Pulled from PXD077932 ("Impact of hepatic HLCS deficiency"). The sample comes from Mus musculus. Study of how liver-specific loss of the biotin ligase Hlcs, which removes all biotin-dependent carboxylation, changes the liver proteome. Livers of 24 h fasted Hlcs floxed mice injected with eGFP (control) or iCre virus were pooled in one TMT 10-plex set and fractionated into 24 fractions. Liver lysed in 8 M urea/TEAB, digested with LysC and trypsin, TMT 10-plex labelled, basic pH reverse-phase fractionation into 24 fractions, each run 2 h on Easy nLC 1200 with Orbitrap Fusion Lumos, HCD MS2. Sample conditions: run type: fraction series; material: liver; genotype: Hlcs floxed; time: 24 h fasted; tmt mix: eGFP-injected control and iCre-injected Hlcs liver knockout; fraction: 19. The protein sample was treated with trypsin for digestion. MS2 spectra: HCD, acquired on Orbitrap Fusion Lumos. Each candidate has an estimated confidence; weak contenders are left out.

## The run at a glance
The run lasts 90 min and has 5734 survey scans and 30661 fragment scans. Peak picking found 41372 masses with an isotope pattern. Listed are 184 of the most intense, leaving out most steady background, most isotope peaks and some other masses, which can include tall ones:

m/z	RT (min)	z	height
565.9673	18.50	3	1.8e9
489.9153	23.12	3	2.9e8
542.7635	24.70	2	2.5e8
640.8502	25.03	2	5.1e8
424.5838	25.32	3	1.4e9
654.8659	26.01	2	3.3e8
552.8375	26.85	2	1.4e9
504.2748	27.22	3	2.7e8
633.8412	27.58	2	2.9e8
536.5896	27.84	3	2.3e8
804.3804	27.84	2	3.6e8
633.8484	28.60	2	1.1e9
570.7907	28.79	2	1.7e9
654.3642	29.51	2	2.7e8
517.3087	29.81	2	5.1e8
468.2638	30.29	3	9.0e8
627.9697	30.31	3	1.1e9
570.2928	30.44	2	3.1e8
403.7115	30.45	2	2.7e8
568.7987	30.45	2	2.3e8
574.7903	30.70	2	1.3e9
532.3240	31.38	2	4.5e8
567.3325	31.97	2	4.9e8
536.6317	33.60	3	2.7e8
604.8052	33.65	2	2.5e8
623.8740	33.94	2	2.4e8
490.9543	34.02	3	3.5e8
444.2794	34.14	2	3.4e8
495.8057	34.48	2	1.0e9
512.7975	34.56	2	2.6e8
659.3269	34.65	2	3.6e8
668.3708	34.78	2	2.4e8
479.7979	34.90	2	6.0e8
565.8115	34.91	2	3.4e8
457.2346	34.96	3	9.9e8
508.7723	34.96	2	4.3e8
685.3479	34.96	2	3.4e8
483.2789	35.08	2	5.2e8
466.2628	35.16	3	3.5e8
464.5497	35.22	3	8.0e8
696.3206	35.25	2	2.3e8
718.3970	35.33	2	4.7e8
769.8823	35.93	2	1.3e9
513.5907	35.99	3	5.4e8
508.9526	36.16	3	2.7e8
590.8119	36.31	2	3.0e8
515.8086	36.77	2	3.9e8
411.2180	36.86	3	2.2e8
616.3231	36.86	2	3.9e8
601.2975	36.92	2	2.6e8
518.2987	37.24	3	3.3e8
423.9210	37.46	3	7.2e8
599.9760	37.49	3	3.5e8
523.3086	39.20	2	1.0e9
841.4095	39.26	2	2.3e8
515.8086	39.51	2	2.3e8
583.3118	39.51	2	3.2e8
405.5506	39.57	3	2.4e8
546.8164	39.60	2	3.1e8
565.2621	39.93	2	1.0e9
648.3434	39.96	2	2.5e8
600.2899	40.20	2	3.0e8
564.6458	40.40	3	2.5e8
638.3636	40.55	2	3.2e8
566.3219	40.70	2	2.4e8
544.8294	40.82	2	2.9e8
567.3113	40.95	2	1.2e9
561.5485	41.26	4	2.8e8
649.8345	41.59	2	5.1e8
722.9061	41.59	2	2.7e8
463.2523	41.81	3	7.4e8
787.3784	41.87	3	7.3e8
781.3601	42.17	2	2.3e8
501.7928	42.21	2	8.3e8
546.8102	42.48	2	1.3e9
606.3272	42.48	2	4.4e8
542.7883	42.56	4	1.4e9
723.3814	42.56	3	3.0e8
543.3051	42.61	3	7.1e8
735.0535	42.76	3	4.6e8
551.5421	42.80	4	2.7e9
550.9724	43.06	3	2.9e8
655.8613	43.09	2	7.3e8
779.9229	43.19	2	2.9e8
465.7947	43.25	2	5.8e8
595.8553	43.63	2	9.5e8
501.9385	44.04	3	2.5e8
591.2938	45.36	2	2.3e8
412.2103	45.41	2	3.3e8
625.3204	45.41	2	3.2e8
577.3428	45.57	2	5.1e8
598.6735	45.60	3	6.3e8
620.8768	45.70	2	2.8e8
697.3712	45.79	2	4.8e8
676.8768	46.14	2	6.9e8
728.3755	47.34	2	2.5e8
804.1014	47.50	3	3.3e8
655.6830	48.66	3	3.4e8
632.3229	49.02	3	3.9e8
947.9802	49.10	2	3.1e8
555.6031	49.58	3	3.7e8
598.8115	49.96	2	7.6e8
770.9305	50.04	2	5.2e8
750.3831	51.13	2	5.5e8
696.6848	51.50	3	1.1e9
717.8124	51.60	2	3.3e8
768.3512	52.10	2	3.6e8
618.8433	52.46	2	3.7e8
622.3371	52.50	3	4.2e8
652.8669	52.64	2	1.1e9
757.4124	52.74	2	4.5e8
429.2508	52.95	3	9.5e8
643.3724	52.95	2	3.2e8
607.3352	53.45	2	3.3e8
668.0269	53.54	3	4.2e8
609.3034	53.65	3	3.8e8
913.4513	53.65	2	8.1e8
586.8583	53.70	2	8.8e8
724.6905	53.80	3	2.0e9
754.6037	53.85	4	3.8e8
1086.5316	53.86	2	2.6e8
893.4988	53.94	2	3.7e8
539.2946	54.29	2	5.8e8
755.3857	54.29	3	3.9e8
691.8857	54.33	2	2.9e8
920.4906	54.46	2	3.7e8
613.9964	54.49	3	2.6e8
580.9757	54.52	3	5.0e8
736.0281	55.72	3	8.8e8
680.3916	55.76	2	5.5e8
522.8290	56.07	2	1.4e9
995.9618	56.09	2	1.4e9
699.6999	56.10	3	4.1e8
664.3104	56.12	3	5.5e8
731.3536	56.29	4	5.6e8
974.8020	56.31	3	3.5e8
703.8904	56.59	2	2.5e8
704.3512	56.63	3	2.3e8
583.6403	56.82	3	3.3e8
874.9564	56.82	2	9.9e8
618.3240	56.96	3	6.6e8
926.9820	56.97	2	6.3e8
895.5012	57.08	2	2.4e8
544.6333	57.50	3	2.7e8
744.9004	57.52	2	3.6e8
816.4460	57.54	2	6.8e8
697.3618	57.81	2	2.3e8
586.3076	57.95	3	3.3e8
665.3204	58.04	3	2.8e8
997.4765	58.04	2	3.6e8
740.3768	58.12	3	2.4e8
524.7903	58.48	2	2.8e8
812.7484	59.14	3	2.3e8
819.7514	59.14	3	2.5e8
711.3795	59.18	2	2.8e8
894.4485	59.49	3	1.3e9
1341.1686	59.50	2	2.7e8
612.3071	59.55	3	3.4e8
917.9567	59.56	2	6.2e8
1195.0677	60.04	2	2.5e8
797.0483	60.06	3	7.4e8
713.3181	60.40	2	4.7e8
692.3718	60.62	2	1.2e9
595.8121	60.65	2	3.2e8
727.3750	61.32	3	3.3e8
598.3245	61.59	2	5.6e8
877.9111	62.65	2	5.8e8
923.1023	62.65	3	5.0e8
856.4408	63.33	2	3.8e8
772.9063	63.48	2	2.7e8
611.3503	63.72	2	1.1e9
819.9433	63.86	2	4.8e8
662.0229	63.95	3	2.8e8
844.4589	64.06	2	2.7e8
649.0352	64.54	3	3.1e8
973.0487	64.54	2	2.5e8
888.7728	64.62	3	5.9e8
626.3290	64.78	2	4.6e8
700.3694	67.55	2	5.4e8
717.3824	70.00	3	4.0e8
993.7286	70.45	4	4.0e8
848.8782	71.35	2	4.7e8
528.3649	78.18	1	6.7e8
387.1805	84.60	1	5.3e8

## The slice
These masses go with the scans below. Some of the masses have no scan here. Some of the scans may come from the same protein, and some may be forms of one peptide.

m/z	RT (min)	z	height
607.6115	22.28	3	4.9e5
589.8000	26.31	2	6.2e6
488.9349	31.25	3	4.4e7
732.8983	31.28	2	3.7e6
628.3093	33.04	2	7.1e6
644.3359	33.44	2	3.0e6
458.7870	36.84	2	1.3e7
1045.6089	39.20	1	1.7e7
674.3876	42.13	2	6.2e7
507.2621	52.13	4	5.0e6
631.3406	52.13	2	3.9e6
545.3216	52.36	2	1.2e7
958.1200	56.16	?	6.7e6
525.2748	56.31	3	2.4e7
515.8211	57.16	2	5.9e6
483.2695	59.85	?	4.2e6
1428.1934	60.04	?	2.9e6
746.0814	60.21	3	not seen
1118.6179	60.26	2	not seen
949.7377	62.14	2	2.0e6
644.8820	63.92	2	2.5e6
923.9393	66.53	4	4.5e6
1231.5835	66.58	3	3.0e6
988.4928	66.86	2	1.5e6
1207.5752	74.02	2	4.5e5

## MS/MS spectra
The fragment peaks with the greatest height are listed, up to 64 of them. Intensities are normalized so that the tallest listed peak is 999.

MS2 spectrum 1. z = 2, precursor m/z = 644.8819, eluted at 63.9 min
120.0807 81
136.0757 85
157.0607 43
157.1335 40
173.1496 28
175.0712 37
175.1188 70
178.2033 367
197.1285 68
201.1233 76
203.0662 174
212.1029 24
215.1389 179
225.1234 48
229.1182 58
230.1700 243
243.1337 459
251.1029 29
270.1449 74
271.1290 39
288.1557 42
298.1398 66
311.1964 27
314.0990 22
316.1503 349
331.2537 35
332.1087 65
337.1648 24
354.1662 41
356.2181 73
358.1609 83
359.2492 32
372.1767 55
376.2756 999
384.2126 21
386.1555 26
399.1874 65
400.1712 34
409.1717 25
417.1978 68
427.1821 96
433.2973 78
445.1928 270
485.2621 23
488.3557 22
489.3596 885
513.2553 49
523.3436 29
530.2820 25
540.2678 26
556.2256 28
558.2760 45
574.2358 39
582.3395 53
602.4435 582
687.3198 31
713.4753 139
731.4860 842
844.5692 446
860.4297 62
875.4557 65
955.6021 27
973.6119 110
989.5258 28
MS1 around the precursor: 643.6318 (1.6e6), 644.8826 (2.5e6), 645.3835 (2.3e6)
Interpretation: no peptide assigned

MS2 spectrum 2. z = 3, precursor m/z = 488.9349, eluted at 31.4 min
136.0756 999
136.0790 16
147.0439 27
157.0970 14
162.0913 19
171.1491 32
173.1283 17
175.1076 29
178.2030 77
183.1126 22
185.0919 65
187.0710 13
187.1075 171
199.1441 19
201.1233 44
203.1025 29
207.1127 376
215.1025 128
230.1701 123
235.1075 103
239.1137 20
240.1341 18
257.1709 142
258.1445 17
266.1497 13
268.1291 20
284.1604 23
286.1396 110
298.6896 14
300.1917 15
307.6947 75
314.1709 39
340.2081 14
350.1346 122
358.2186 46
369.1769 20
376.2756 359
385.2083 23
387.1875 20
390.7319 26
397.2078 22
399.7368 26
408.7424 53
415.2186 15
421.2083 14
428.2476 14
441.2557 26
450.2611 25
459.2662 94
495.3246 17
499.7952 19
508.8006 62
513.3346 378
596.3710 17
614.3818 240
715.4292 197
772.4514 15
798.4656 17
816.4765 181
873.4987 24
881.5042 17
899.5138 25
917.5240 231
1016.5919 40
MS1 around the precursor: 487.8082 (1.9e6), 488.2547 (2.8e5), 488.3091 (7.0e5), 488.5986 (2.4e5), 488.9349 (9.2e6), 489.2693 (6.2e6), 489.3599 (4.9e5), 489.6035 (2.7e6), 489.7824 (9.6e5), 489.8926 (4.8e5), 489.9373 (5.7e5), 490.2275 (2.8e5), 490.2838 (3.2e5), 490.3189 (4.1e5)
Interpretation: YADVVTTTTHK(tmt) - secure, 99%
Source protein: Serine hydroxymethyltransferase, mitochondrial (Shmt2, Q9CZN7)
Annotated peaks:
- y1, 376.2756
- y2, 513.3346
- y2 2+, 257.1709
- y3, 614.3818
- y3 2+, 307.6947
- y4, 715.4292
- y4 2+, 358.2186
- y5, 816.4765
- y5 2+, 408.7424
- y6, 917.5240
- y6 2+, 459.2662
- y7, 1016.5919
- y7 2+, 508.8006
- b2, 235.1075
- b3, 350.1346
- y2-H2O, 495.3246
- y3-H2O, 596.3710
- y3-H2O 2+, 298.6896
- y5-H2O, 798.4656
- y5-H2O 2+, 399.7368
- y6-H2O, 899.5138
- y6-H2O 2+, 450.2611
- y7-H2O 2+, 499.7952
- a2, 207.1127
- int VV-CO, 171.1491
- int VT-CO, 173.1283
- int TT-CO, 175.1076
- int VT-H2O, 183.1126
- int TT-H2O, 185.0919
- int AD, 187.0710
- int DV-CO, 187.1075
- int VV, 199.1441
- int VT, 201.1233
- int TT, 203.1025
- int DV, 215.1025
- int TH, 239.1137
- int ADV, 286.1396
- int VVT, 300.1917
- int DVV, 314.1709
- int ADVV, 385.2083
- int DVVT, 415.2186
- imm(Y), 136.0756
- tag ion, 230.1701

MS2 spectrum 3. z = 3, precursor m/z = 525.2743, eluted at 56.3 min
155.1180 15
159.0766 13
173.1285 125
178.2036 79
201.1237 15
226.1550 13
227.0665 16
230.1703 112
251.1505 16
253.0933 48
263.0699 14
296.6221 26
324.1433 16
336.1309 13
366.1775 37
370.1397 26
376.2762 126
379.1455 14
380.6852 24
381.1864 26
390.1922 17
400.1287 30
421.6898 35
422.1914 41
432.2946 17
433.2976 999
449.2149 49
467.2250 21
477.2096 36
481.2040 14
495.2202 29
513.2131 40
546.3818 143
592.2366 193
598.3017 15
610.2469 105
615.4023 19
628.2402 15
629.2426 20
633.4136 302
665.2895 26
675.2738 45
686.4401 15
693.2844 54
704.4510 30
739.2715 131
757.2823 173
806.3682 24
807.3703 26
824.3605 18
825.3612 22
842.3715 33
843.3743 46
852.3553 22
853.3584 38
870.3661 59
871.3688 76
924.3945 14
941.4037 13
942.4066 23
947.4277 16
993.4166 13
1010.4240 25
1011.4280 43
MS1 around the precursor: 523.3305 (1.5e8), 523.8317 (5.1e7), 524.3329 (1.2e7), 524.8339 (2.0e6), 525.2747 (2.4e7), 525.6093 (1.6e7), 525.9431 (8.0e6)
Interpretation: EDLHDM(ox)LASLGK(tmt) - secure, 99%
Source protein: Myosin regulatory light chain 12B (Myl12b, Q3THE2) (or a close relative)
Annotated peaks:
- y1, 376.2762
- y2, 433.2976
- y3, 546.3818
- y4, 633.4136
- y5, 704.4510
- b4, 495.2202
- b5, 610.2469
- b6, 757.2823
- b6 2+, 379.1455
- b7, 870.3661
- b8, 941.4037
- y4-H2O, 615.4023
- y5-H2O, 686.4401
- b2-H2O, 227.0665
- b4-H2O, 477.2096
- b5-H2O, 592.2366
- b5-H2O 2+, 296.6221
- b6-CH4SO, 693.2844
- b6-H2O, 739.2715
- b6-H2O 2+, 370.1397
- b7-CH4SO, 806.3682
- b7-H2O, 852.3553
- b9-H2O, 1010.4240
- a4, 467.2250
- a7, 842.3715
- int AS, 159.0766
- int SL-CO, 173.1285
- int SL, 201.1237
- int LH, 251.1505
- int HD, 253.0933
- int DM(ox), 263.0699
- int DLH, 366.1775
- int HDM(ox), 400.1287
- int DLHD, 481.2040
- int LHDM(ox), 513.2131
- tag ion, 230.1703

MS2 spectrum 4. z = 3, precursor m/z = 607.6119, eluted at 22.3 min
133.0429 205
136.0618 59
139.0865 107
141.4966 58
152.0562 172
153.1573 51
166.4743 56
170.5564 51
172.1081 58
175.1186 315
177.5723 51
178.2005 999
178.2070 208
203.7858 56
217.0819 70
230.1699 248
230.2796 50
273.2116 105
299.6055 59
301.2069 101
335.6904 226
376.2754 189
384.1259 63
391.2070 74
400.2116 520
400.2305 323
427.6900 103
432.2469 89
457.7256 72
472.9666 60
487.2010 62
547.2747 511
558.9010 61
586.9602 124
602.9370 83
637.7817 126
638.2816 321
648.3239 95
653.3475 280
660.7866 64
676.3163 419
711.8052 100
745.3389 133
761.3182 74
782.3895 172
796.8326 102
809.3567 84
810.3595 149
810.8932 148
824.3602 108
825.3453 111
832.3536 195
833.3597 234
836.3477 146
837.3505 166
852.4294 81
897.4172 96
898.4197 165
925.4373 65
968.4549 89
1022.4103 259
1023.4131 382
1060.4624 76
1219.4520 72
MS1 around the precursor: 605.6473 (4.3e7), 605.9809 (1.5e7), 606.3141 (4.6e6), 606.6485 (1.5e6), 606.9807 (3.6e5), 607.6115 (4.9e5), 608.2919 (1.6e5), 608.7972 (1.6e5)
Interpretation: (tmt)-AMDEC(cam)ADEGGRPQR - secure, 99%
Source protein: Laminin subunit gamma-1 (Lamc1, P02468)
Annotated peaks:
- y1, 175.1186
- y3, 400.2305
- y6 2+, 335.6904
- y7 2+, 400.2116
- y8 2+, 457.7256
- y11 2+, 637.7817
- b1, 301.2069
- b2, 432.2469
- b3, 547.2747
- b4, 676.3163
- b5, 836.3477
- b7, 1022.4103
- y6-NH3, 653.3475
- y7-NH3, 782.3895
- y7-H2O 2+, 391.2070
- y8-NH3, 897.4172
- y9-NH3, 968.4549
- a1, 273.2116
- a4, 648.3239
- imm(C(cam)), 133.0429
- tag ion, 230.1699

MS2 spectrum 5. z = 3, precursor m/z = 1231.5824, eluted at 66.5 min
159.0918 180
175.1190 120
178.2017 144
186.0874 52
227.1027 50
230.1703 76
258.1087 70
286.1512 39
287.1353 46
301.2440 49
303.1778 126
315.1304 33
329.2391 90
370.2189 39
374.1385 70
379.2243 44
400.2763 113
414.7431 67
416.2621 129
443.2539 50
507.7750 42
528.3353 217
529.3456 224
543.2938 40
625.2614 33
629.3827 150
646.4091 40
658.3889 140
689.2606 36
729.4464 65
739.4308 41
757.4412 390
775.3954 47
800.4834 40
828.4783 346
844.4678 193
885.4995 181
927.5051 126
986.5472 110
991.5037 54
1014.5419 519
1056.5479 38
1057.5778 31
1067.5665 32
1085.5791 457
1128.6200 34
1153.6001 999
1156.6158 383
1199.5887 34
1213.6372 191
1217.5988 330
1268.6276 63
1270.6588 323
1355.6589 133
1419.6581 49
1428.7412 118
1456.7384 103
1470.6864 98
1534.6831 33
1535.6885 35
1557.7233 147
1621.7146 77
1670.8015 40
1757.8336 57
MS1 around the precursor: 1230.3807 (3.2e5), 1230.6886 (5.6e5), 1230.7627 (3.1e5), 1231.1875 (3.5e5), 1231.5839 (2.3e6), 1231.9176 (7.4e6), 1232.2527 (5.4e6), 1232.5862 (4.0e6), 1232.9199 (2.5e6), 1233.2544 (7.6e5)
Interpretation: (tmt)-VAQTQAGEAAGGWTGQESLSDSDPEM(ox)WELLQR - secure, 99%
Source protein: Serine hydroxymethyltransferase, mitochondrial (Shmt2, Q9CZN7)
Annotated peaks:
- y1, 175.1190
- y2, 303.1778
- y3, 416.2621
- y4, 529.3456
- y5, 658.3889
- y6, 844.4678
- y7, 991.5037
- y9, 1217.5988
- y11, 1419.6581
- y12, 1534.6831
- y13, 1621.7146
- b1, 329.2391
- b2, 400.2763
- b3, 528.3353
- b4, 629.3827
- b5, 757.4412
- b6, 828.4783
- b7, 885.4995
- b8, 1014.5419
- b9, 1085.5791
- b10, 1156.6158
- b11, 1213.6372
- b12, 1270.6588
- b13, 1456.7384
- y2-NH3, 286.1512
- y7-CH4SO, 927.5051
- y8-CH4SO, 1056.5479
- y9-CH4SO, 1153.6001
- y9-H2O, 1199.5887
- y10-CH4SO, 1268.6276
- y11-CH4SO, 1355.6589
- y12-CH4SO, 1470.6864
- y13-CH4SO, 1557.7233
- y14-CH4SO, 1670.8015
- y15-CH4SO, 1757.8336
- b5-H2O, 739.4308
- b9-H2O, 1067.5665
- a1, 301.2440
- a5, 729.4464
- a6, 800.4834
- a8, 986.5472
- a9, 1057.5778
- a10, 1128.6200
- a13, 1428.7412
- int GQ, 186.0874
- int PE, 227.1027
- int QE, 258.1087
- int TGQ, 287.1353
- int GQE, 315.1304
- int PEM(ox), 374.1385
- int PEM(ox)WE, 689.2606
- imm(W), 159.0918
- tag ion, 230.1703
- y12 M+1, 1535.6885

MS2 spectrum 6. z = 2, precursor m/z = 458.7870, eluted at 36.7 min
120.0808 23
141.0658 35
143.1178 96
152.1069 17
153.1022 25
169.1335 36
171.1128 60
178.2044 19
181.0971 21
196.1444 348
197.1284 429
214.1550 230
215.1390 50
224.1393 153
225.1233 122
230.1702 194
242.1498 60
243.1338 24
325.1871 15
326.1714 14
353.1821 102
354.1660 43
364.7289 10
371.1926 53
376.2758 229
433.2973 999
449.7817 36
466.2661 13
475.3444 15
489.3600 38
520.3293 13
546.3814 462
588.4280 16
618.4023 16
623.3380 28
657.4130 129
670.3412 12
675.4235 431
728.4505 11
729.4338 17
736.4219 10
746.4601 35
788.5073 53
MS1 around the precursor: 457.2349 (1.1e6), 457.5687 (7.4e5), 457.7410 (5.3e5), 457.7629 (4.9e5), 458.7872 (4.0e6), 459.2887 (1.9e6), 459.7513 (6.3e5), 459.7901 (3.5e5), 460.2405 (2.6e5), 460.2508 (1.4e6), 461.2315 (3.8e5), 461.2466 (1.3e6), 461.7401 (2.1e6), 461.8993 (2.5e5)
Interpretation: GLAEVAK(tmt) - favoured, 75%
Annotated peaks:
- y1, 376.2758
- y3, 546.3814
- y4, 675.4235
- y5, 746.4601
- b2, 171.1128
- b3, 242.1498
- b4, 371.1926
- y4-H2O, 657.4130
- y5-H2O, 728.4505
- y5-NH3, 729.4338
- y5-H2O 2+, 364.7289
- b2-H2O, 153.1022
- b3-H2O, 224.1393
- b4-H2O, 353.1821
- a2, 143.1178
- a3, 214.1550
- parent-H2O 2+, 449.7817
- tag ion, 230.1702

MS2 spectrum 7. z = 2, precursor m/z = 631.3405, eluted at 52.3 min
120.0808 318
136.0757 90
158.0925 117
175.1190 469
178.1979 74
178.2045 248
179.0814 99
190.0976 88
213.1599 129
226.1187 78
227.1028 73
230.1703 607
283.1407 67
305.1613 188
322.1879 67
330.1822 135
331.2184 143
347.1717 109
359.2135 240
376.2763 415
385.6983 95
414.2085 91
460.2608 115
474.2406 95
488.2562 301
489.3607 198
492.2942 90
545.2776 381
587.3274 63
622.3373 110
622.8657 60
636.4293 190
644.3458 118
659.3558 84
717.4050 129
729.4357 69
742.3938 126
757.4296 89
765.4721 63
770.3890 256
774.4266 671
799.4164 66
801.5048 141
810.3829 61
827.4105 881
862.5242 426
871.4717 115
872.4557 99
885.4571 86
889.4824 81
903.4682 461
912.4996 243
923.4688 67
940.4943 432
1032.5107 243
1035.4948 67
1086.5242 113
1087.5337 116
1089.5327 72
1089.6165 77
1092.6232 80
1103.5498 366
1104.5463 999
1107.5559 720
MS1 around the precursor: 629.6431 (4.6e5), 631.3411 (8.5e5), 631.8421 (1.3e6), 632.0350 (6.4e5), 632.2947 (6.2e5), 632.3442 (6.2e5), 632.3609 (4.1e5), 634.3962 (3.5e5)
Interpretation: (tmt)-EEGPQGLFR - secure, 99%
Source protein: Solute carrier family 25 member 45 (Slc25a45, Q8CFJ7)
Annotated peaks:
- y1, 175.1190
- y2, 322.1879
- y4, 492.2942
- y6, 717.4050
- y7, 774.4266
- y8, 903.4682
- b1, 359.2135
- b2, 488.2562
- b3, 545.2776
- b5, 770.3890
- b6, 827.4105
- b7, 940.4943
- y1-NH3, 158.0925
- y2-NH3, 305.1613
- y8-H2O, 885.4571
- b6-NH3, 810.3829
- b7-NH3, 923.4688
- a1, 331.2184
- a2, 460.2608
- a5, 742.3938
- a6, 799.4164
- a7, 912.4996
- parent-H2O 2+, 622.3373
- int PQ, 226.1187
- int GPQ, 283.1407
- imm(F), 120.0808
- tag ion, 230.1703

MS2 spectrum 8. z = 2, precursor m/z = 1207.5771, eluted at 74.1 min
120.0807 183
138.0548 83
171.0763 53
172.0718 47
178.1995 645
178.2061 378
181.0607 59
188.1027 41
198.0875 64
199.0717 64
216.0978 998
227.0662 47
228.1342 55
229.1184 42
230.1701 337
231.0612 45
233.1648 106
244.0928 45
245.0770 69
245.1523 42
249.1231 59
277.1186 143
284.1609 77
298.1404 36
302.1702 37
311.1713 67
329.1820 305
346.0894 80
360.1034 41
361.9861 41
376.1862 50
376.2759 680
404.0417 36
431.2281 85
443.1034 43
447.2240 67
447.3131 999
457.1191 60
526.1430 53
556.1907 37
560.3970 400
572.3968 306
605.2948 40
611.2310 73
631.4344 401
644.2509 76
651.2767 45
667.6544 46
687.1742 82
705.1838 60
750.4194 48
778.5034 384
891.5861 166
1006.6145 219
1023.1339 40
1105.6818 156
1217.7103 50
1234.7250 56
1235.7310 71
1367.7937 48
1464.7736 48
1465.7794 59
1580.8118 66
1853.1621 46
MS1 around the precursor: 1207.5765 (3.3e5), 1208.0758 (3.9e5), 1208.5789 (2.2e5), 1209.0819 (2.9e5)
Interpretation: TNLFEDDDDDEVDLFAIAK(tmt) - secure, 99%
Source protein: WASH complex subunit 2 (Washc2, Q6PGL7)
Annotated peaks:
- y1, 376.2759
- y2, 447.3131
- y3, 560.3970
- y4, 631.4344
- y5, 778.5034
- y6, 891.5861
- y7, 1006.6145
- y8, 1105.6818
- y9, 1234.7250
- y11, 1464.7736
- b2, 216.0978
- b3, 329.1820
- b5, 605.2948
- b2-H2O, 198.0875
- b2-NH3, 199.0717
- b3-H2O, 311.1713
- a2, 188.1027
- int ED-H2O, 227.0662
- int NL, 228.1342
- int EV, 229.1184
- int DD, 231.0612
- int ED, 245.0770
- int FE-CO, 249.1231
- int FE, 277.1186
- int DDD, 346.0894
- int EDD, 360.1034
- int DLF, 376.1862
- int DLFA, 447.2240
- imm(F), 120.0807
- tag ion, 230.1701
- y9 M+1, 1235.7310
- y11 M+1, 1465.7794

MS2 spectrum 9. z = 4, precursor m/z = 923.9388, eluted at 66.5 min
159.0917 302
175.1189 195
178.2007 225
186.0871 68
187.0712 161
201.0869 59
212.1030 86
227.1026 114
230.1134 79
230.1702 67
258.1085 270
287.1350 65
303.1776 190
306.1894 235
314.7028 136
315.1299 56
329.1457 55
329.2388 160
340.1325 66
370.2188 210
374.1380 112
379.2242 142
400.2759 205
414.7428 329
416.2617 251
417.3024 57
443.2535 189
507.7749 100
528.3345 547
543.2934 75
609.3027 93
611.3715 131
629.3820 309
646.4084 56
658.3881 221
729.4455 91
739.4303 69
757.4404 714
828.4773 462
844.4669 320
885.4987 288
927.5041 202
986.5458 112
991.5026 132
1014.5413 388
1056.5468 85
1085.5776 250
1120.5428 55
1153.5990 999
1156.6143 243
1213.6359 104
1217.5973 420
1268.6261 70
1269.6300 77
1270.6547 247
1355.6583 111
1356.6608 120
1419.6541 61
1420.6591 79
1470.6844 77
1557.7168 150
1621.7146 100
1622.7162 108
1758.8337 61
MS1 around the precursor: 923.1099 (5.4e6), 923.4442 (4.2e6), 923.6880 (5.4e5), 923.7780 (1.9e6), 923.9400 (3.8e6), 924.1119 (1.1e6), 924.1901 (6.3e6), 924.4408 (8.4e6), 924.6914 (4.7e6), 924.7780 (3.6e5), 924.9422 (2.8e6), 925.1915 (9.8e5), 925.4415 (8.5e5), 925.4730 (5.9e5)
The same neutral mass as scan 5, at another charge and at about the same time. Shared peaks include scan 5's y2, y3, y5, y6, y7, y9, y11 and y13.
Interpretation: (tmt)-VAQTQAGEAAGGWTGQESLSDSDPEM(ox)WELLQR - secure, 99%
Source protein: Serine hydroxymethyltransferase, mitochondrial (Shmt2, Q9CZN7)
Annotated peaks:
- y1, 175.1189
- y2, 303.1776
- y3, 416.2617
- y5, 658.3881
- y6, 844.4669
- y7, 991.5026
- y8, 1120.5428
- y9, 1217.5973
- y9 2+, 609.3027
- y11, 1419.6541
- y13, 1621.7146
- b1, 329.2388
- b2, 400.2759
- b3, 528.3345
- b4, 629.3820
- b5, 757.4404
- b6, 828.4773
- b7, 885.4987
- b8, 1014.5413
- b9, 1085.5776
- b10, 1156.6143
- b11, 1213.6359
- b12, 1270.6547
- y7-CH4SO, 927.5041
- y8-CH4SO, 1056.5468
- y9-CH4SO, 1153.5990
- y10-CH4SO, 1268.6261
- y11-CH4SO, 1355.6583
- y12-CH4SO, 1470.6844
- y13-CH4SO, 1557.7168
- b4-H2O, 611.3715
- b5-H2O, 739.4303
- a5, 729.4455
- a8, 986.5458
- int GQ, 186.0871
- int GE, 187.0712
- int EA, 201.0869
- int QT-H2O, 212.1030
- int PE, 227.1026
- int QT, 230.1134
- int QE, 258.1085
- int TGQ, 287.1350
- int GQE, 315.1299
- int AGEA, 329.1457
- int PEM(ox), 374.1380
- imm(W), 159.0917
- tag ion, 230.1702
- y10-CH4SO M+1, 1269.6300
- y11-CH4SO M+1, 1356.6608
- y11 M+1, 1420.6591
- y13 M+1, 1622.7162

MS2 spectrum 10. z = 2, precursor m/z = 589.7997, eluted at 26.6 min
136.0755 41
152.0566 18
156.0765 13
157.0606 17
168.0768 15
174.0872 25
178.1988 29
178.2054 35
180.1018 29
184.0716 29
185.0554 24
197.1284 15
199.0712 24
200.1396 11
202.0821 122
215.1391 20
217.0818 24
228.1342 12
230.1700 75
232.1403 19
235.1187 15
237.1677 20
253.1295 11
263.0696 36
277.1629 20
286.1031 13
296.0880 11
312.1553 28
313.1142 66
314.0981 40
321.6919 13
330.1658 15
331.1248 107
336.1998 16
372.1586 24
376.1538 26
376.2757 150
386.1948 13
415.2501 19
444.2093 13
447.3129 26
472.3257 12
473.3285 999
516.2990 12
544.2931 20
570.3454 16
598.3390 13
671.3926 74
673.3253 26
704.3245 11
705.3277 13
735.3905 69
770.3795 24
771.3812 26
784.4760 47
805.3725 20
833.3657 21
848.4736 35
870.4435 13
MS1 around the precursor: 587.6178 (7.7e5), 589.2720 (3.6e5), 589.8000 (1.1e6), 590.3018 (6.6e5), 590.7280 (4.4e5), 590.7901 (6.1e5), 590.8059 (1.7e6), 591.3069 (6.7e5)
Interpretation: NSELM(ox)DPK(tmt) - secure, 99%
Source protein: Golgi apparatus protein 1 (Glg1, Q61543)
Annotated peaks:
- y1, 376.2757
- y2, 473.3285
- y4, 735.3905
- y5, 848.4736
- b2, 202.0821
- b3, 331.1248
- b4, 444.2093
- y3-H2O, 570.3454
- y4-CH4SO, 671.3926
- y5-CH4SO, 784.4760
- b2-H2O, 184.0716
- b2-NH3, 185.0554
- b3-H2O, 313.1142
- b3-NH3, 314.0981
- a2, 174.0872
- int SE-H2O, 199.0712
- int SE, 217.0818
- int M(ox)D, 263.0696
- int SEL-H2O, 312.1553
- int SEL, 330.1658
- int LM(ox)D, 376.1538
- tag ion, 230.1700

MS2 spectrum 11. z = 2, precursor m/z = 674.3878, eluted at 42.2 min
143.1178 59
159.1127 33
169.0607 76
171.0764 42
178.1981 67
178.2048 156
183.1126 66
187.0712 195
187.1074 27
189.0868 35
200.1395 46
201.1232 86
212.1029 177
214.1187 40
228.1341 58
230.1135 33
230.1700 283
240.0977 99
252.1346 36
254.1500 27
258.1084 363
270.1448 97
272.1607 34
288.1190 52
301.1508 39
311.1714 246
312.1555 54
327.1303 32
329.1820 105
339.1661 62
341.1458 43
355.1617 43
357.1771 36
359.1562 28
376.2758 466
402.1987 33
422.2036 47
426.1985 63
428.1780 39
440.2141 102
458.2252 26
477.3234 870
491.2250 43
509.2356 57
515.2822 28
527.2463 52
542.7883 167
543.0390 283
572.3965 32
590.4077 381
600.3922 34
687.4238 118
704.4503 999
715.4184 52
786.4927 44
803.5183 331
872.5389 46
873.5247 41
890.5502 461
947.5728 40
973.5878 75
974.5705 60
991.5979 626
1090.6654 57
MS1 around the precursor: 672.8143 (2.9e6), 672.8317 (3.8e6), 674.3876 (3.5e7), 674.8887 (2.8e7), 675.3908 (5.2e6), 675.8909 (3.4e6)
Interpretation: EGAVTSVNLTK(tmt) - secure, 99%
Source protein: Aminoacylase-1 (Acy1, Q99JW2)
Annotated peaks:
- y1, 376.2758
- y2, 477.3234
- y3, 590.4077
- y4, 704.4503
- y5, 803.5183
- y6, 890.5502
- y7, 991.5979
- y8, 1090.6654
- b2, 187.0712
- b3, 258.1084
- b4, 357.1771
- b5, 458.2252
- y3-H2O, 572.3965
- y4-NH3, 687.4238
- y5-NH3, 786.4927
- y6-H2O, 872.5389
- y6-NH3, 873.5247
- y7-H2O, 973.5878
- y7-NH3, 974.5705
- b2-H2O, 169.0607
- b3-H2O, 240.0977
- b4-H2O, 339.1661
- b5-H2O, 440.2141
- b6-H2O, 527.2463
- a3, 230.1135
- a4, 329.1820
- int SV-CO, 159.1127
- int TS-H2O, 171.0764
- int VT-H2O, 183.1126
- int SV, 187.1074
- int TS, 189.0868
- int NL-CO, 200.1395
- int VT, 201.1232
- int VN, 214.1187
- int NL, 228.1341
- int AVT-H2O, 254.1500
- int AVT, 272.1607
- int SVN, 301.1508
- int TSVN, 402.1987
- tag ion, 230.1700

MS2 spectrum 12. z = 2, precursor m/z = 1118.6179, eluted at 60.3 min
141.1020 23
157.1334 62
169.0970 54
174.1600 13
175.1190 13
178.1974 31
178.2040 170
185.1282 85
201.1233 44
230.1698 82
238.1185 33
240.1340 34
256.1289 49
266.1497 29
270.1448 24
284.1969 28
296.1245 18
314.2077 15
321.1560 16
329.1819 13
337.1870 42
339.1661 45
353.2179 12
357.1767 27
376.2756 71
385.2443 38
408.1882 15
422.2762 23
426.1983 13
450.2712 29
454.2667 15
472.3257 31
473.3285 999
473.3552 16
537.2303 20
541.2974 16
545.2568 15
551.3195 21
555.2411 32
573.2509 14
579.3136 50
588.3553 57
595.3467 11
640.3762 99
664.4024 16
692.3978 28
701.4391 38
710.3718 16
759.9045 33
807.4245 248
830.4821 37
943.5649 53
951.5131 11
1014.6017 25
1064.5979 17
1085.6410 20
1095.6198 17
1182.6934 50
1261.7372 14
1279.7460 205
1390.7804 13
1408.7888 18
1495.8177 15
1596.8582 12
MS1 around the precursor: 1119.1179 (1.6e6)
Interpretation: ALVTPASTSEPPAALELDPK(tmt) - secure, 99%
Source protein: Receptor expression-enhancing protein 6 (Reep6, Q9JM62)
Annotated peaks:
- y1, 376.2756
- y2, 473.3285
- y3, 588.3553
- y4, 701.4391
- y5, 830.4821
- y6, 943.5649
- y7, 1014.6017
- y8, 1085.6410
- y9, 1182.6934
- y10, 1279.7460
- y11, 1408.7888
- y12, 1495.8177
- y13, 1596.8582
- b2, 185.1282
- b3, 284.1969
- b4, 385.2443
- y10-H2O, 1261.7372
- y11-H2O, 1390.7804
- a2, 157.1334
- int PA-CO, 141.1020
- int PA, 169.0970
- int VT, 201.1233
- int PAS-H2O, 238.1185
- int PAA, 240.1340
- int PAS, 256.1289
- int PPA, 266.1497
- int TPA, 270.1448
- int LVT, 314.2077
- int PPAA, 337.1870
- int PAAL, 353.2179
- int TPAS, 357.1767
- int PPAAL, 450.2712
- int PASTSE, 573.2509
- int PPAALE, 579.3136
- int PAALEL, 595.3467
- tag ion, 230.1698

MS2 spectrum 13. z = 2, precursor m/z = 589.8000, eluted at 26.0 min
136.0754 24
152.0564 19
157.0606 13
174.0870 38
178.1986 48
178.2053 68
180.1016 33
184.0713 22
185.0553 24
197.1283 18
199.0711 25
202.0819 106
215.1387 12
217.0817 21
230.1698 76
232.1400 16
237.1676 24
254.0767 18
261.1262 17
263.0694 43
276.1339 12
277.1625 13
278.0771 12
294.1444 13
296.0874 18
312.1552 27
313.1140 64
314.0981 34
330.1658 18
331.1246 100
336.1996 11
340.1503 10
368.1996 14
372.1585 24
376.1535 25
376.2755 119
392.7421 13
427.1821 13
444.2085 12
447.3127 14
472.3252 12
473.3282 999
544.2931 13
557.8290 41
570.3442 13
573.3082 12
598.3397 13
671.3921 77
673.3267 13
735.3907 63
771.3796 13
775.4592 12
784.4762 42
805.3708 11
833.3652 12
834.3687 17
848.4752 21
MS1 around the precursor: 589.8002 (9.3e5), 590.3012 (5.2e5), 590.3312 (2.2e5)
The same precursor as scan 10. Recurring here: scan 10's b2, b3, b4, y1, y2, y4 and y5.
Interpretation: NSELM(ox)DPK(tmt) - secure, 99%
Source protein: Golgi apparatus protein 1 (Glg1, Q61543)
Annotated peaks:
- y1, 376.2755
- y2, 473.3282
- y4, 735.3907
- y4 2+, 368.1996
- y5, 848.4752
- b2, 202.0819
- b3, 331.1246
- b4, 444.2085
- y3-H2O, 570.3442
- y4-CH4SO, 671.3921
- y4-CH4SO 2+, 336.1996
- y5-CH4SO, 784.4762
- b2-H2O, 184.0713
- b2-NH3, 185.0553
- b3-H2O, 313.1140
- b3-NH3, 314.0981
- b4-NH3, 427.1821
- a2, 174.0870
- int SE-H2O, 199.0711
- int SE, 217.0817
- int LM(ox), 261.1262
- int M(ox)D, 263.0694
- int SEL-H2O, 312.1552
- int SEL, 330.1658
- int LM(ox)D, 376.1535
- tag ion, 230.1698

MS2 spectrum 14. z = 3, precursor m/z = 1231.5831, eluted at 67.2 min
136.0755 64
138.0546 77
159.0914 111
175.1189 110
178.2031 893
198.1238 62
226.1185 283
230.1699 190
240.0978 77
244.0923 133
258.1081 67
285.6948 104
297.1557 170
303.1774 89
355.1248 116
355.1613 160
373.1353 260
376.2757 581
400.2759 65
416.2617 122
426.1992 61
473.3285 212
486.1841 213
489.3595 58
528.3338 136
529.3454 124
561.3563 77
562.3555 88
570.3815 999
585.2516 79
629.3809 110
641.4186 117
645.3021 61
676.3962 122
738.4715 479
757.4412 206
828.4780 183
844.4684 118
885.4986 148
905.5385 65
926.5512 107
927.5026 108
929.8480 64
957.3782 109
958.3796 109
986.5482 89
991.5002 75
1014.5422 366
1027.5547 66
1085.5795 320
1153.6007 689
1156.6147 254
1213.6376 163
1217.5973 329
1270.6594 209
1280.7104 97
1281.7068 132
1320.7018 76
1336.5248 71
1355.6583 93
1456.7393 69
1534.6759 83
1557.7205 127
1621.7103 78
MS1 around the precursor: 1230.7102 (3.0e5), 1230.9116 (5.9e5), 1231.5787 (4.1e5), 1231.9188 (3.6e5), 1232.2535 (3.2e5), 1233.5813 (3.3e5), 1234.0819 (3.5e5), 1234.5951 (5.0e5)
Same neutral mass as scan 9, in a different charge state. Recurring here: scan 9's b12, y1, y2, y3, y6, y7, y9 and y13.
Interpretation: (tmt)-VAQTQAGEAAGGWTGQESLSDSDPEM(ox)WELLQR - secure, 99%
Source protein: Serine hydroxymethyltransferase, mitochondrial (Shmt2, Q9CZN7)
Annotated peaks:
- y1, 175.1189
- y2, 303.1774
- y3, 416.2617
- y4, 529.3454
- y6, 844.4684
- y7, 991.5002
- y9, 1217.5973
- y12, 1534.6759
- y13, 1621.7103
- b2, 400.2759
- b3, 528.3338
- b4, 629.3809
- b5, 757.4412
- b6, 828.4780
- b7, 885.4986
- b8, 1014.5422
- b9, 1085.5795
- b10, 1156.6147
- b11, 1213.6376
- b12, 1270.6594
- b13, 1456.7393
- y7-CH4SO, 927.5026
- y9-CH4SO, 1153.6007
- y11-CH4SO, 1355.6583
- y13-CH4SO, 1557.7205
- a8, 986.5482
- int AGE-H2O, 240.0978
- int AGE, 258.1081
- imm(W), 159.0914
- tag ion, 230.1699

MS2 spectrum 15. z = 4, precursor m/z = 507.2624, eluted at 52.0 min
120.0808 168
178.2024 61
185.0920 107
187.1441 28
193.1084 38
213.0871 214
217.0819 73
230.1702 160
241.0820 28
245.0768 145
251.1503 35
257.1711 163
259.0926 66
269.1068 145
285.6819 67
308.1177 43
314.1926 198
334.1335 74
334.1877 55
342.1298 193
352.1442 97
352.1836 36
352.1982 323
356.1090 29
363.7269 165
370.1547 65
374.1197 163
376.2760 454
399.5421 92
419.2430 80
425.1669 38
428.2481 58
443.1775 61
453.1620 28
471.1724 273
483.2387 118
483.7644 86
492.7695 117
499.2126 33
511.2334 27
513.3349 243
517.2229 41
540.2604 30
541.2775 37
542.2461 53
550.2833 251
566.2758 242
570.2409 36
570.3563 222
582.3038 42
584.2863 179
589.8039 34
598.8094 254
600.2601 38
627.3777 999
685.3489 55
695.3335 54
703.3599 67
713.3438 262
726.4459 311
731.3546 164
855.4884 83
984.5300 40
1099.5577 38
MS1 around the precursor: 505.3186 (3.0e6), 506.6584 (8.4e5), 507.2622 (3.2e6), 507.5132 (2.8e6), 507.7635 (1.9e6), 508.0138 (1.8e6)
Interpretation: TIHMTFVPDEEVGGHK(tmt) - secure, 99%
Source protein: Aminoacylase-1 (Acy1, Q99JW2)
Annotated peaks:
- y1, 376.2760
- y2, 513.3349
- y2 2+, 257.1711
- y3, 570.3563
- y3 2+, 285.6819
- y4, 627.3777
- y4 2+, 314.1926
- y5, 726.4459
- y5 2+, 363.7269
- y6, 855.4884
- y6 2+, 428.2481
- y7, 984.5300
- y7 2+, 492.7695
- y8, 1099.5577
- y8 2+, 550.2833
- y9 2+, 598.8094
- y9 3+, 399.5421
- b3, 352.1982
- b4, 483.2387
- b5, 584.2863
- b6, 731.3546
- y6-H2O 2+, 419.2430
- y7-H2O 2+, 483.7644
- y8-H2O 2+, 541.2775
- y9-H2O 2+, 589.8039
- b3-H2O, 334.1877
- b5-H2O, 566.2758
- b6-H2O, 713.3438
- a2, 187.1441
- a6, 703.3599
- int PD-CO, 185.0920
- int PD, 213.0871
- int DE-CO, 217.0819
- int EE-H2O, 241.0820
- int DE, 245.0768
- int IH, 251.1503
- int EE, 259.0926
- int HM, 269.1068
- int PDE, 342.1298
- int HMT-H2O, 352.1442
- int DEE-H2O, 356.1090
- int HMT, 370.1547
- int DEE, 374.1197
- int PDEE, 471.1724
- int HMTF, 517.2229
- int PDEEV, 570.2409
- imm(F), 120.0808
- tag ion, 230.1702

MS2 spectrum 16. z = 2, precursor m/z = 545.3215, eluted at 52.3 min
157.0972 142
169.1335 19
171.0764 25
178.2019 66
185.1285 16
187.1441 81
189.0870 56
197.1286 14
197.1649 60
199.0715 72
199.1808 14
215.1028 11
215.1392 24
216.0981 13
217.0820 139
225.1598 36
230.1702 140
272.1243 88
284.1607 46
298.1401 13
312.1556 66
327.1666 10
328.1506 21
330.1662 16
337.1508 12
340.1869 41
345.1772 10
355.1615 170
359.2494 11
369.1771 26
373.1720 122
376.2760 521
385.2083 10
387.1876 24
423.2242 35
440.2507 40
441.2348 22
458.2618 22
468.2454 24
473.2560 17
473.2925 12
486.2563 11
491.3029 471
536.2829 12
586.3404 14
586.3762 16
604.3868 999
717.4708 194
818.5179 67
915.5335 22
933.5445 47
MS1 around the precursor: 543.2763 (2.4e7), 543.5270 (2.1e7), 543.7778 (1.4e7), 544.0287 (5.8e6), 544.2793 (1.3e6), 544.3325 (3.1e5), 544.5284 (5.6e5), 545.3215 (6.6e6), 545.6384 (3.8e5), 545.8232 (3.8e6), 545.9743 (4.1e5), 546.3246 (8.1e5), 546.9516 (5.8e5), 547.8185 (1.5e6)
Interpretation: not identified

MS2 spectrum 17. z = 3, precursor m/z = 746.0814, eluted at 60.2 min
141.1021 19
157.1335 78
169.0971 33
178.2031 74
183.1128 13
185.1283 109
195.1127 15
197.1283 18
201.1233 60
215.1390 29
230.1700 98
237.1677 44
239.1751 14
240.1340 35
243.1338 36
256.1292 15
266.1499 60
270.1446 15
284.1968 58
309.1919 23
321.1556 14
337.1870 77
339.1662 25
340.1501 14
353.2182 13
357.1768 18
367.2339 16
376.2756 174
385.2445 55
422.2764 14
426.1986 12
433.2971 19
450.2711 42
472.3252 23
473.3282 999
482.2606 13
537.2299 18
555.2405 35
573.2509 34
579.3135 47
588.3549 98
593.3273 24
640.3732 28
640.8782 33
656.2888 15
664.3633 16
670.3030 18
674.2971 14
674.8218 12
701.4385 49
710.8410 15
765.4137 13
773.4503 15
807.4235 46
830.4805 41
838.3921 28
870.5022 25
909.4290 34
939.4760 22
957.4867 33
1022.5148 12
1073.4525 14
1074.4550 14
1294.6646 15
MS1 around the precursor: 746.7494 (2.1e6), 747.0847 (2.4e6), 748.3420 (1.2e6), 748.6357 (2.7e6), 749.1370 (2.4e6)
Same neutral mass as scan 12, in a different charge state and at about the same time. The peaks in common include that scan's b2, b3, b4, y1, y2, y3, y4 and y5.
Interpretation: ALVTPASTSEPPAALELDPK(tmt) - secure, 99%
Source protein: Receptor expression-enhancing protein 6 (Reep6, Q9JM62)
Annotated peaks:
- y1, 376.2756
- y2, 473.3282
- y2 2+, 237.1677
- y3, 588.3549
- y4, 701.4385
- y5, 830.4805
- b2, 185.1283
- b3, 284.1968
- b4, 385.2445
- b10, 957.4867
- b4-H2O, 367.2339
- b10-H2O, 939.4760
- a2, 157.1335
- int PA-CO, 141.1021
- int PA, 169.0971
- int VT-H2O, 183.1128
- int PP, 195.1127
- int VT, 201.1233
- int LE-CO, 215.1390
- int PAA, 240.1340
- int LE, 243.1338
- int PAS, 256.1292
- int PPA, 266.1499
- int TPA, 270.1446
- int PPAA, 337.1870
- int PAAL, 353.2182
- int TPAS, 357.1768
- int PPAAL, 450.2711
- int PAALE, 482.2606
- int PASTSE, 573.2509
- int PPAALE, 579.3135
- tag ion, 230.1700

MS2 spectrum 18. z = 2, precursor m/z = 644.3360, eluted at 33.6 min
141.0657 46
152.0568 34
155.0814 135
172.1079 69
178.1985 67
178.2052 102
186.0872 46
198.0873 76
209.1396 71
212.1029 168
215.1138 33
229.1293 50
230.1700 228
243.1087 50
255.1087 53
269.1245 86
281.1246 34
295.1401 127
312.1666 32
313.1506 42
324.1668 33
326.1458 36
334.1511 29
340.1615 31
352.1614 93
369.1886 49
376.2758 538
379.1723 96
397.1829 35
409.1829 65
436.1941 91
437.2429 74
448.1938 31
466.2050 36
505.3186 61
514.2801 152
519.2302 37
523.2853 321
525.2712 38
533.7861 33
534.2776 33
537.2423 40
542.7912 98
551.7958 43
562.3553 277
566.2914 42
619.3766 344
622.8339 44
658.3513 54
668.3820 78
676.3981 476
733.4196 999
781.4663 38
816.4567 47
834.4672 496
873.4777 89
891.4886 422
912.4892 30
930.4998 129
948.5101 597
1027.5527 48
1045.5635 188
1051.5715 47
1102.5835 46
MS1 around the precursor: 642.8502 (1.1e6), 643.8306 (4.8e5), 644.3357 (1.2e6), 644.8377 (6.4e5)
Interpretation: GGAGPGGTGGGWK(tmt) - secure, 99%
Source protein: Golgi apparatus protein 1 (Glg1, Q61543)
Annotated peaks:
- y1, 376.2758
- y2, 562.3553
- y3, 619.3766
- y4, 676.3981
- y5, 733.4196
- y6, 834.4672
- y7, 891.4886
- y8, 948.5101
- y9, 1045.5635
- y9 2+, 523.2853
- y10, 1102.5835
- y10 2+, 551.7958
- b3, 186.0872
- b4, 243.1087
- b5, 340.1615
- b6, 397.1829
- y6-H2O, 816.4567
- y7-H2O, 873.4777
- y7-H2O 2+, 437.2429
- y8-H2O, 930.4998
- y9-H2O, 1027.5527
- y9-H2O 2+, 514.2801
- y10-H2O 2+, 542.7912
- b6-H2O, 379.1723
- b7-H2O, 436.1941
- b8-H2O, 537.2423
- a4, 215.1138
- a5, 312.1666
- a6, 369.1886
- int GP, 155.0814
- int GPG, 212.1029
- int GPGG, 269.1245
- int PGGT, 313.1506
- tag ion, 230.1700

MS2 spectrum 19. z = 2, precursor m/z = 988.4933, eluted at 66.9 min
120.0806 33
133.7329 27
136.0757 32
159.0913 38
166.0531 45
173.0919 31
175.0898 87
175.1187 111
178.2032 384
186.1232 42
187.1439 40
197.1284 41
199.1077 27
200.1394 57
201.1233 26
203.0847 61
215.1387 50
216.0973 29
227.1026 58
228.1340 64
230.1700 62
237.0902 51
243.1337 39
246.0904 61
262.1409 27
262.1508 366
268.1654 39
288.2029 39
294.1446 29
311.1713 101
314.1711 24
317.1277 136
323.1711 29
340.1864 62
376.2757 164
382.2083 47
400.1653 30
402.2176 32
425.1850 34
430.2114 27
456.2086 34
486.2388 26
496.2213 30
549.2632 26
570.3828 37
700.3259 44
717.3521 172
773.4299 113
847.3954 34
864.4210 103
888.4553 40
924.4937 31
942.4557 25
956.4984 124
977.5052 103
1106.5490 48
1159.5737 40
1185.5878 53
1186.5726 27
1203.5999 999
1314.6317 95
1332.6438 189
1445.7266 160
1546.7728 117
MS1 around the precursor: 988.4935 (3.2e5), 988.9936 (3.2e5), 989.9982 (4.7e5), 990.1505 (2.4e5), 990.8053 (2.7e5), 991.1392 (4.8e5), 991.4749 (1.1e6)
Interpretation: AMNLTLEPEIFPAATDSR - secure, 99%
Source protein: Aminoacylase-1 (Acy1, Q99JW2)
Annotated peaks:
- y1, 175.1187
- y2, 262.1508
- y5, 549.2632
- y7, 717.3521
- y8, 864.4210
- y9, 977.5052
- y10, 1106.5490
- y11, 1203.5999
- y12, 1332.6438
- y13, 1445.7266
- y14, 1546.7728
- b2, 203.0847
- b3, 317.1277
- b4, 430.2114
- y7-NH3, 700.3259
- y8-NH3, 847.3954
- y11-H2O, 1185.5878
- y11-NH3, 1186.5726
- y12-H2O, 1314.6317
- a2, 175.0898
- a4, 402.2176
- int AT, 173.0919
- int LT-CO, 187.1439
- int LT-H2O, 197.1284
- int EP-CO, 199.1077
- int NL-CO, 200.1394
- int LT, 215.1387
- int EP, 227.1026
- int NL, 228.1340
- int LE, 243.1337
- int MN, 246.0904
- int LEP, 340.1864
- int PAATD, 456.2086
- imm(F), 120.0806

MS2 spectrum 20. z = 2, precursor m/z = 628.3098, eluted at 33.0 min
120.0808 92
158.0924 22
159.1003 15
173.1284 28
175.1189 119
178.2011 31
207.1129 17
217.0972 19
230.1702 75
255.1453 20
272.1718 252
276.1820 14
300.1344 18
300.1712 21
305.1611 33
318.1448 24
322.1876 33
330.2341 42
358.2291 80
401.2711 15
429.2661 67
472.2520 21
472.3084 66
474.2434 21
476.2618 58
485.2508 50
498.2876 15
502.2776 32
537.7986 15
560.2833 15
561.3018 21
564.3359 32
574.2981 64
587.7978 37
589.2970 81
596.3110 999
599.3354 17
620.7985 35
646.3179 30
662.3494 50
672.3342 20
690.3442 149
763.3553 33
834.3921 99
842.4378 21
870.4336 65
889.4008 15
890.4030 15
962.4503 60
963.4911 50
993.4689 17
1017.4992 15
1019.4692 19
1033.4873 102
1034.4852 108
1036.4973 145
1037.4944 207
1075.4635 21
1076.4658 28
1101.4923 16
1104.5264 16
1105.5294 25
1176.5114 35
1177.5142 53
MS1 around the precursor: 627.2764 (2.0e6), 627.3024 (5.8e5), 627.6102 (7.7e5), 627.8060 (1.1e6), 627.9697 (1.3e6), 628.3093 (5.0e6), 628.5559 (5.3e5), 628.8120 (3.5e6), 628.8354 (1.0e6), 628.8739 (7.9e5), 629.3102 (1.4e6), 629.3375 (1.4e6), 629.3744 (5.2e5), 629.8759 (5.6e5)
Interpretation: (tmt)-QAC(cam)TPM(ox)FR - secure, 99%
Source protein: Serine hydroxymethyltransferase, mitochondrial (Shmt2, Q9CZN7)
Annotated peaks:
- y1, 175.1189
- y2, 322.1876
- b1, 358.2291
- b2, 429.2661
- b3, 589.2970
- b4, 690.3442
- y1-NH3, 158.0924
- y2-NH3, 305.1611
- y4-CH4SO, 502.2776
- y6-CH4SO, 763.3553
- y7-CH4SO, 834.3921
- b4-H2O, 672.3342
- b6-CH4SO, 870.4336
- b7-CH4SO, 1017.4992
- a1, 330.2341
- a2, 401.2711
- a3, 561.3018
- a4, 662.3494
- parent-CH4SO 2+, 596.3110
- imm(F), 120.0808
- tag ion, 230.1702

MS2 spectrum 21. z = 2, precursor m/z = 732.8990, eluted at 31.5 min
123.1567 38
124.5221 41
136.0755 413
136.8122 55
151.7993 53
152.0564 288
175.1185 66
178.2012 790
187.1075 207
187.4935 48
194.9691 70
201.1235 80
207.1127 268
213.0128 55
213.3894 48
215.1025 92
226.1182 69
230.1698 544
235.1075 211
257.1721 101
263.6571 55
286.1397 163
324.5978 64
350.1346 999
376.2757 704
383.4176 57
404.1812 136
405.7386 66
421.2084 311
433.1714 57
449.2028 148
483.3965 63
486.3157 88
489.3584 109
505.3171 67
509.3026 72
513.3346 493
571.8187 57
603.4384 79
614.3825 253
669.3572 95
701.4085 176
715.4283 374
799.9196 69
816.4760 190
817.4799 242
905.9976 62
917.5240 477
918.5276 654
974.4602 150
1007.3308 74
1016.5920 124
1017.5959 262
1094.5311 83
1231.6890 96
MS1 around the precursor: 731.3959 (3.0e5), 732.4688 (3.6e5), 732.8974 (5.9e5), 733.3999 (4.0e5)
The same neutral mass as scan 2, in a different charge state and at about the same time. Shared peaks include that scan's b3, y1, y2, y3, y4, y5, y6 and y7.
Interpretation: YADVVTTTTHK(tmt) - secure, 99%
Source protein: Serine hydroxymethyltransferase, mitochondrial (Shmt2, Q9CZN7)
Annotated peaks:
- y1, 376.2757
- y2, 513.3346
- y3, 614.3825
- y4, 715.4283
- y5, 816.4760
- y6, 917.5240
- y7, 1016.5920
- b2, 235.1075
- b3, 350.1346
- b4, 449.2028
- a2, 207.1127
- a4, 421.2084
- int DV-CO, 187.1075
- int VT, 201.1235
- int DV, 215.1025
- int ADV, 286.1397
- imm(Y), 136.0755
- tag ion, 230.1698

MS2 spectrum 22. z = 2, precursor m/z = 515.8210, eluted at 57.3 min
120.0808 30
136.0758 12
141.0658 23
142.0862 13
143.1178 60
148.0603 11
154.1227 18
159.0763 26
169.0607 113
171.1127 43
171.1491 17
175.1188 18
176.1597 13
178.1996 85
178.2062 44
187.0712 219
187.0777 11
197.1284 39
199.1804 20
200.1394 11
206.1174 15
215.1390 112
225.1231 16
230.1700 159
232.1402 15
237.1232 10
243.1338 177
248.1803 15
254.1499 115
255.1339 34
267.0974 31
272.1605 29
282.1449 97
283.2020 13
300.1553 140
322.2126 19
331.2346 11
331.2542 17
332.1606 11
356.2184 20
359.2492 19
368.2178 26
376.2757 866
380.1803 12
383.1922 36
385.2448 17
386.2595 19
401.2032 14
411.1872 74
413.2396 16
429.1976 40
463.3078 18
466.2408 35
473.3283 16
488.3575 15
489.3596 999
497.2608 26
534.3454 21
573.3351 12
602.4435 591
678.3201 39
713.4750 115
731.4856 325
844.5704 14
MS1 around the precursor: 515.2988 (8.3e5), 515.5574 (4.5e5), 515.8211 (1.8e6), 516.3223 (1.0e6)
Interpretation: DAIEIIK(tmt) - favoured, 65% / DIAEIIK(tmt) - outside chance, 10%
These differ by one swap of neighbours.
Annotated peaks (best match):
- y1, 376.2757
- y2, 489.3596
- y3, 602.4435
- y4, 731.4856
- y5, 844.5704
- b2, 187.0712
- b3, 300.1553
- b4, 429.1976
- y1-NH3, 359.2492
- y4-H2O, 713.4750
- b2-H2O, 169.0607
- b3-H2O, 282.1449
- b4-H2O, 411.1872
- a2, 159.0763
- a3, 272.1605
- a4, 401.2032
- int IE-CO, 215.1390
- int IE-H2O, 225.1231
- int IE, 243.1338
- int IEI, 356.2184
- tag ion, 230.1700

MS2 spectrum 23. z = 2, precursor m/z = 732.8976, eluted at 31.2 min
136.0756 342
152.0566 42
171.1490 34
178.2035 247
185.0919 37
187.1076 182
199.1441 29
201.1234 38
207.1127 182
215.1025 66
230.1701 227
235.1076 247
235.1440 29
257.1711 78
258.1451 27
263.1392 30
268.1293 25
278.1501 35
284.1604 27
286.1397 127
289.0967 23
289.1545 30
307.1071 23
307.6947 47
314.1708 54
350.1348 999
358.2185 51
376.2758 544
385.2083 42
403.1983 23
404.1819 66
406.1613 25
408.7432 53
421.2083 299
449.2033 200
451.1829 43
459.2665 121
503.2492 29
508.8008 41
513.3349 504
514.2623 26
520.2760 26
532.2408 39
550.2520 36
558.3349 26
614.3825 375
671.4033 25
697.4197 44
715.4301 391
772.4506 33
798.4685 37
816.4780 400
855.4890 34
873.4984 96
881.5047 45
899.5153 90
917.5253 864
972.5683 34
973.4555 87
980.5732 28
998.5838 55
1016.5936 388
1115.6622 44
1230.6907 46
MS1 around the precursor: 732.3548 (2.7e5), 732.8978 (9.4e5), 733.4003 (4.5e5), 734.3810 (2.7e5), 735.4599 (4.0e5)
Same neutral mass as scan 2, in a different charge state and at about the same time. Shared peaks include scan 2's y3, y4, y5, y5 2+, y6, y6 2+, y7 and y7 2+.
Interpretation: YADVVTTTTHK(tmt) - secure, 99%
Source protein: Serine hydroxymethyltransferase, mitochondrial (Shmt2, Q9CZN7)
Annotated peaks:
- y1, 376.2758
- y2, 513.3349
- y3, 614.3825
- y4, 715.4301
- y5, 816.4780
- y5 2+, 408.7432
- y6, 917.5253
- y6 2+, 459.2665
- y7, 1016.5936
- y7 2+, 508.8008
- y8, 1115.6622
- y8 2+, 558.3349
- y9, 1230.6907
- b2, 235.1076
- b3, 350.1348
- b4, 449.2033
- y4-H2O, 697.4197
- y5-H2O, 798.4685
- y6-H2O, 899.5153
- y7-H2O, 998.5838
- a2, 207.1127
- a4, 421.2083
- int VV-CO, 171.1490
- int DV-CO, 187.1076
- int VV, 199.1441
- int VT, 201.1234
- int DV, 215.1025
- int ADV, 286.1397
- int DVV, 314.1708
- int ADVV, 385.2083
- imm(Y), 136.0756
- tag ion, 230.1701

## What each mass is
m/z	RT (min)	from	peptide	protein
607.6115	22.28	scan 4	(tmt)-AMDEC(cam)ADEGGRPQR	Lamc1
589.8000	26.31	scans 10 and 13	NSELM(ox)DPK(tmt)	Glg1
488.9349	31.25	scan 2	YADVVTTTTHK(tmt)	Shmt2
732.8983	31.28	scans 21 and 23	YADVVTTTTHK(tmt)	Shmt2
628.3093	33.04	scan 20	(tmt)-QAC(cam)TPM(ox)FR	Shmt2
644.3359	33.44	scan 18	GGAGPGGTGGGWK(tmt)	Glg1
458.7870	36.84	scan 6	GLAEVAK(tmt) (uncertain)	-
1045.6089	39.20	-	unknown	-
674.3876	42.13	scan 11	EGAVTSVNLTK(tmt)	Acy1
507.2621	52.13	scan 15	TIHMTFVPDEEVGGHK(tmt)	Acy1
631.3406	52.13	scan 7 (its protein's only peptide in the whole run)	(tmt)-EEGPQGLFR	Slc25a45 (rests on one peptide)
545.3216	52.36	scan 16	unknown	-
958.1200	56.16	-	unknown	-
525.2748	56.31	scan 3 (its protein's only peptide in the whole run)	EDLHDM(ox)LASLGK(tmt)	Myl12b (or a close relative) (rests on one peptide)
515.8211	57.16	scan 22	DAIEIIK(tmt) (uncertain)	-
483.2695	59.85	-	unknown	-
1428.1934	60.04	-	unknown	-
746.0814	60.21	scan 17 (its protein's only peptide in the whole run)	ALVTPASTSEPPAALELDPK(tmt)	Reep6 (rests on one peptide)
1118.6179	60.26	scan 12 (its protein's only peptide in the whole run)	ALVTPASTSEPPAALELDPK(tmt)	Reep6 (rests on one peptide)
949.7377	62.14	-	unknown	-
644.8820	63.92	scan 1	unknown	-
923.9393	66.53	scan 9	(tmt)-VAQTQAGEAAGGWTGQESLSDSDPEM(ox)WELLQR	Shmt2
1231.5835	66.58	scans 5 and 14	(tmt)-VAQTQAGEAAGGWTGQESLSDSDPEM(ox)WELLQR	Shmt2
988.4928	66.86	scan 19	AMNLTLEPEIFPAATDSR	Acy1
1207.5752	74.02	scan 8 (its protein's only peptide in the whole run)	TNLFEDDDDDEVDLFAIAK(tmt)	Washc2 (rests on one peptide)

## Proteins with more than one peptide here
- Scans 2, 5, 9, 14, 20, 21 and 23: 3 peptides of Serine hydroxymethyltransferase, mitochondrial (Shmt2, Q9CZN7). These scans cover residues 31-62, 270-280 and 341-348 of its 504 residues.
- Scans 10, 13 and 18: 2 peptides of Golgi apparatus protein 1 (Glg1, Q61543). These scans cover residues 95-107 and 905-912 of its 1175 residues.
- Scans 11, 15 and 19: 3 peptides of Aminoacylase-1 (Acy1, Q99JW2). These scans cover residues 138-153, 245-255 and 333-350 of its 408 residues.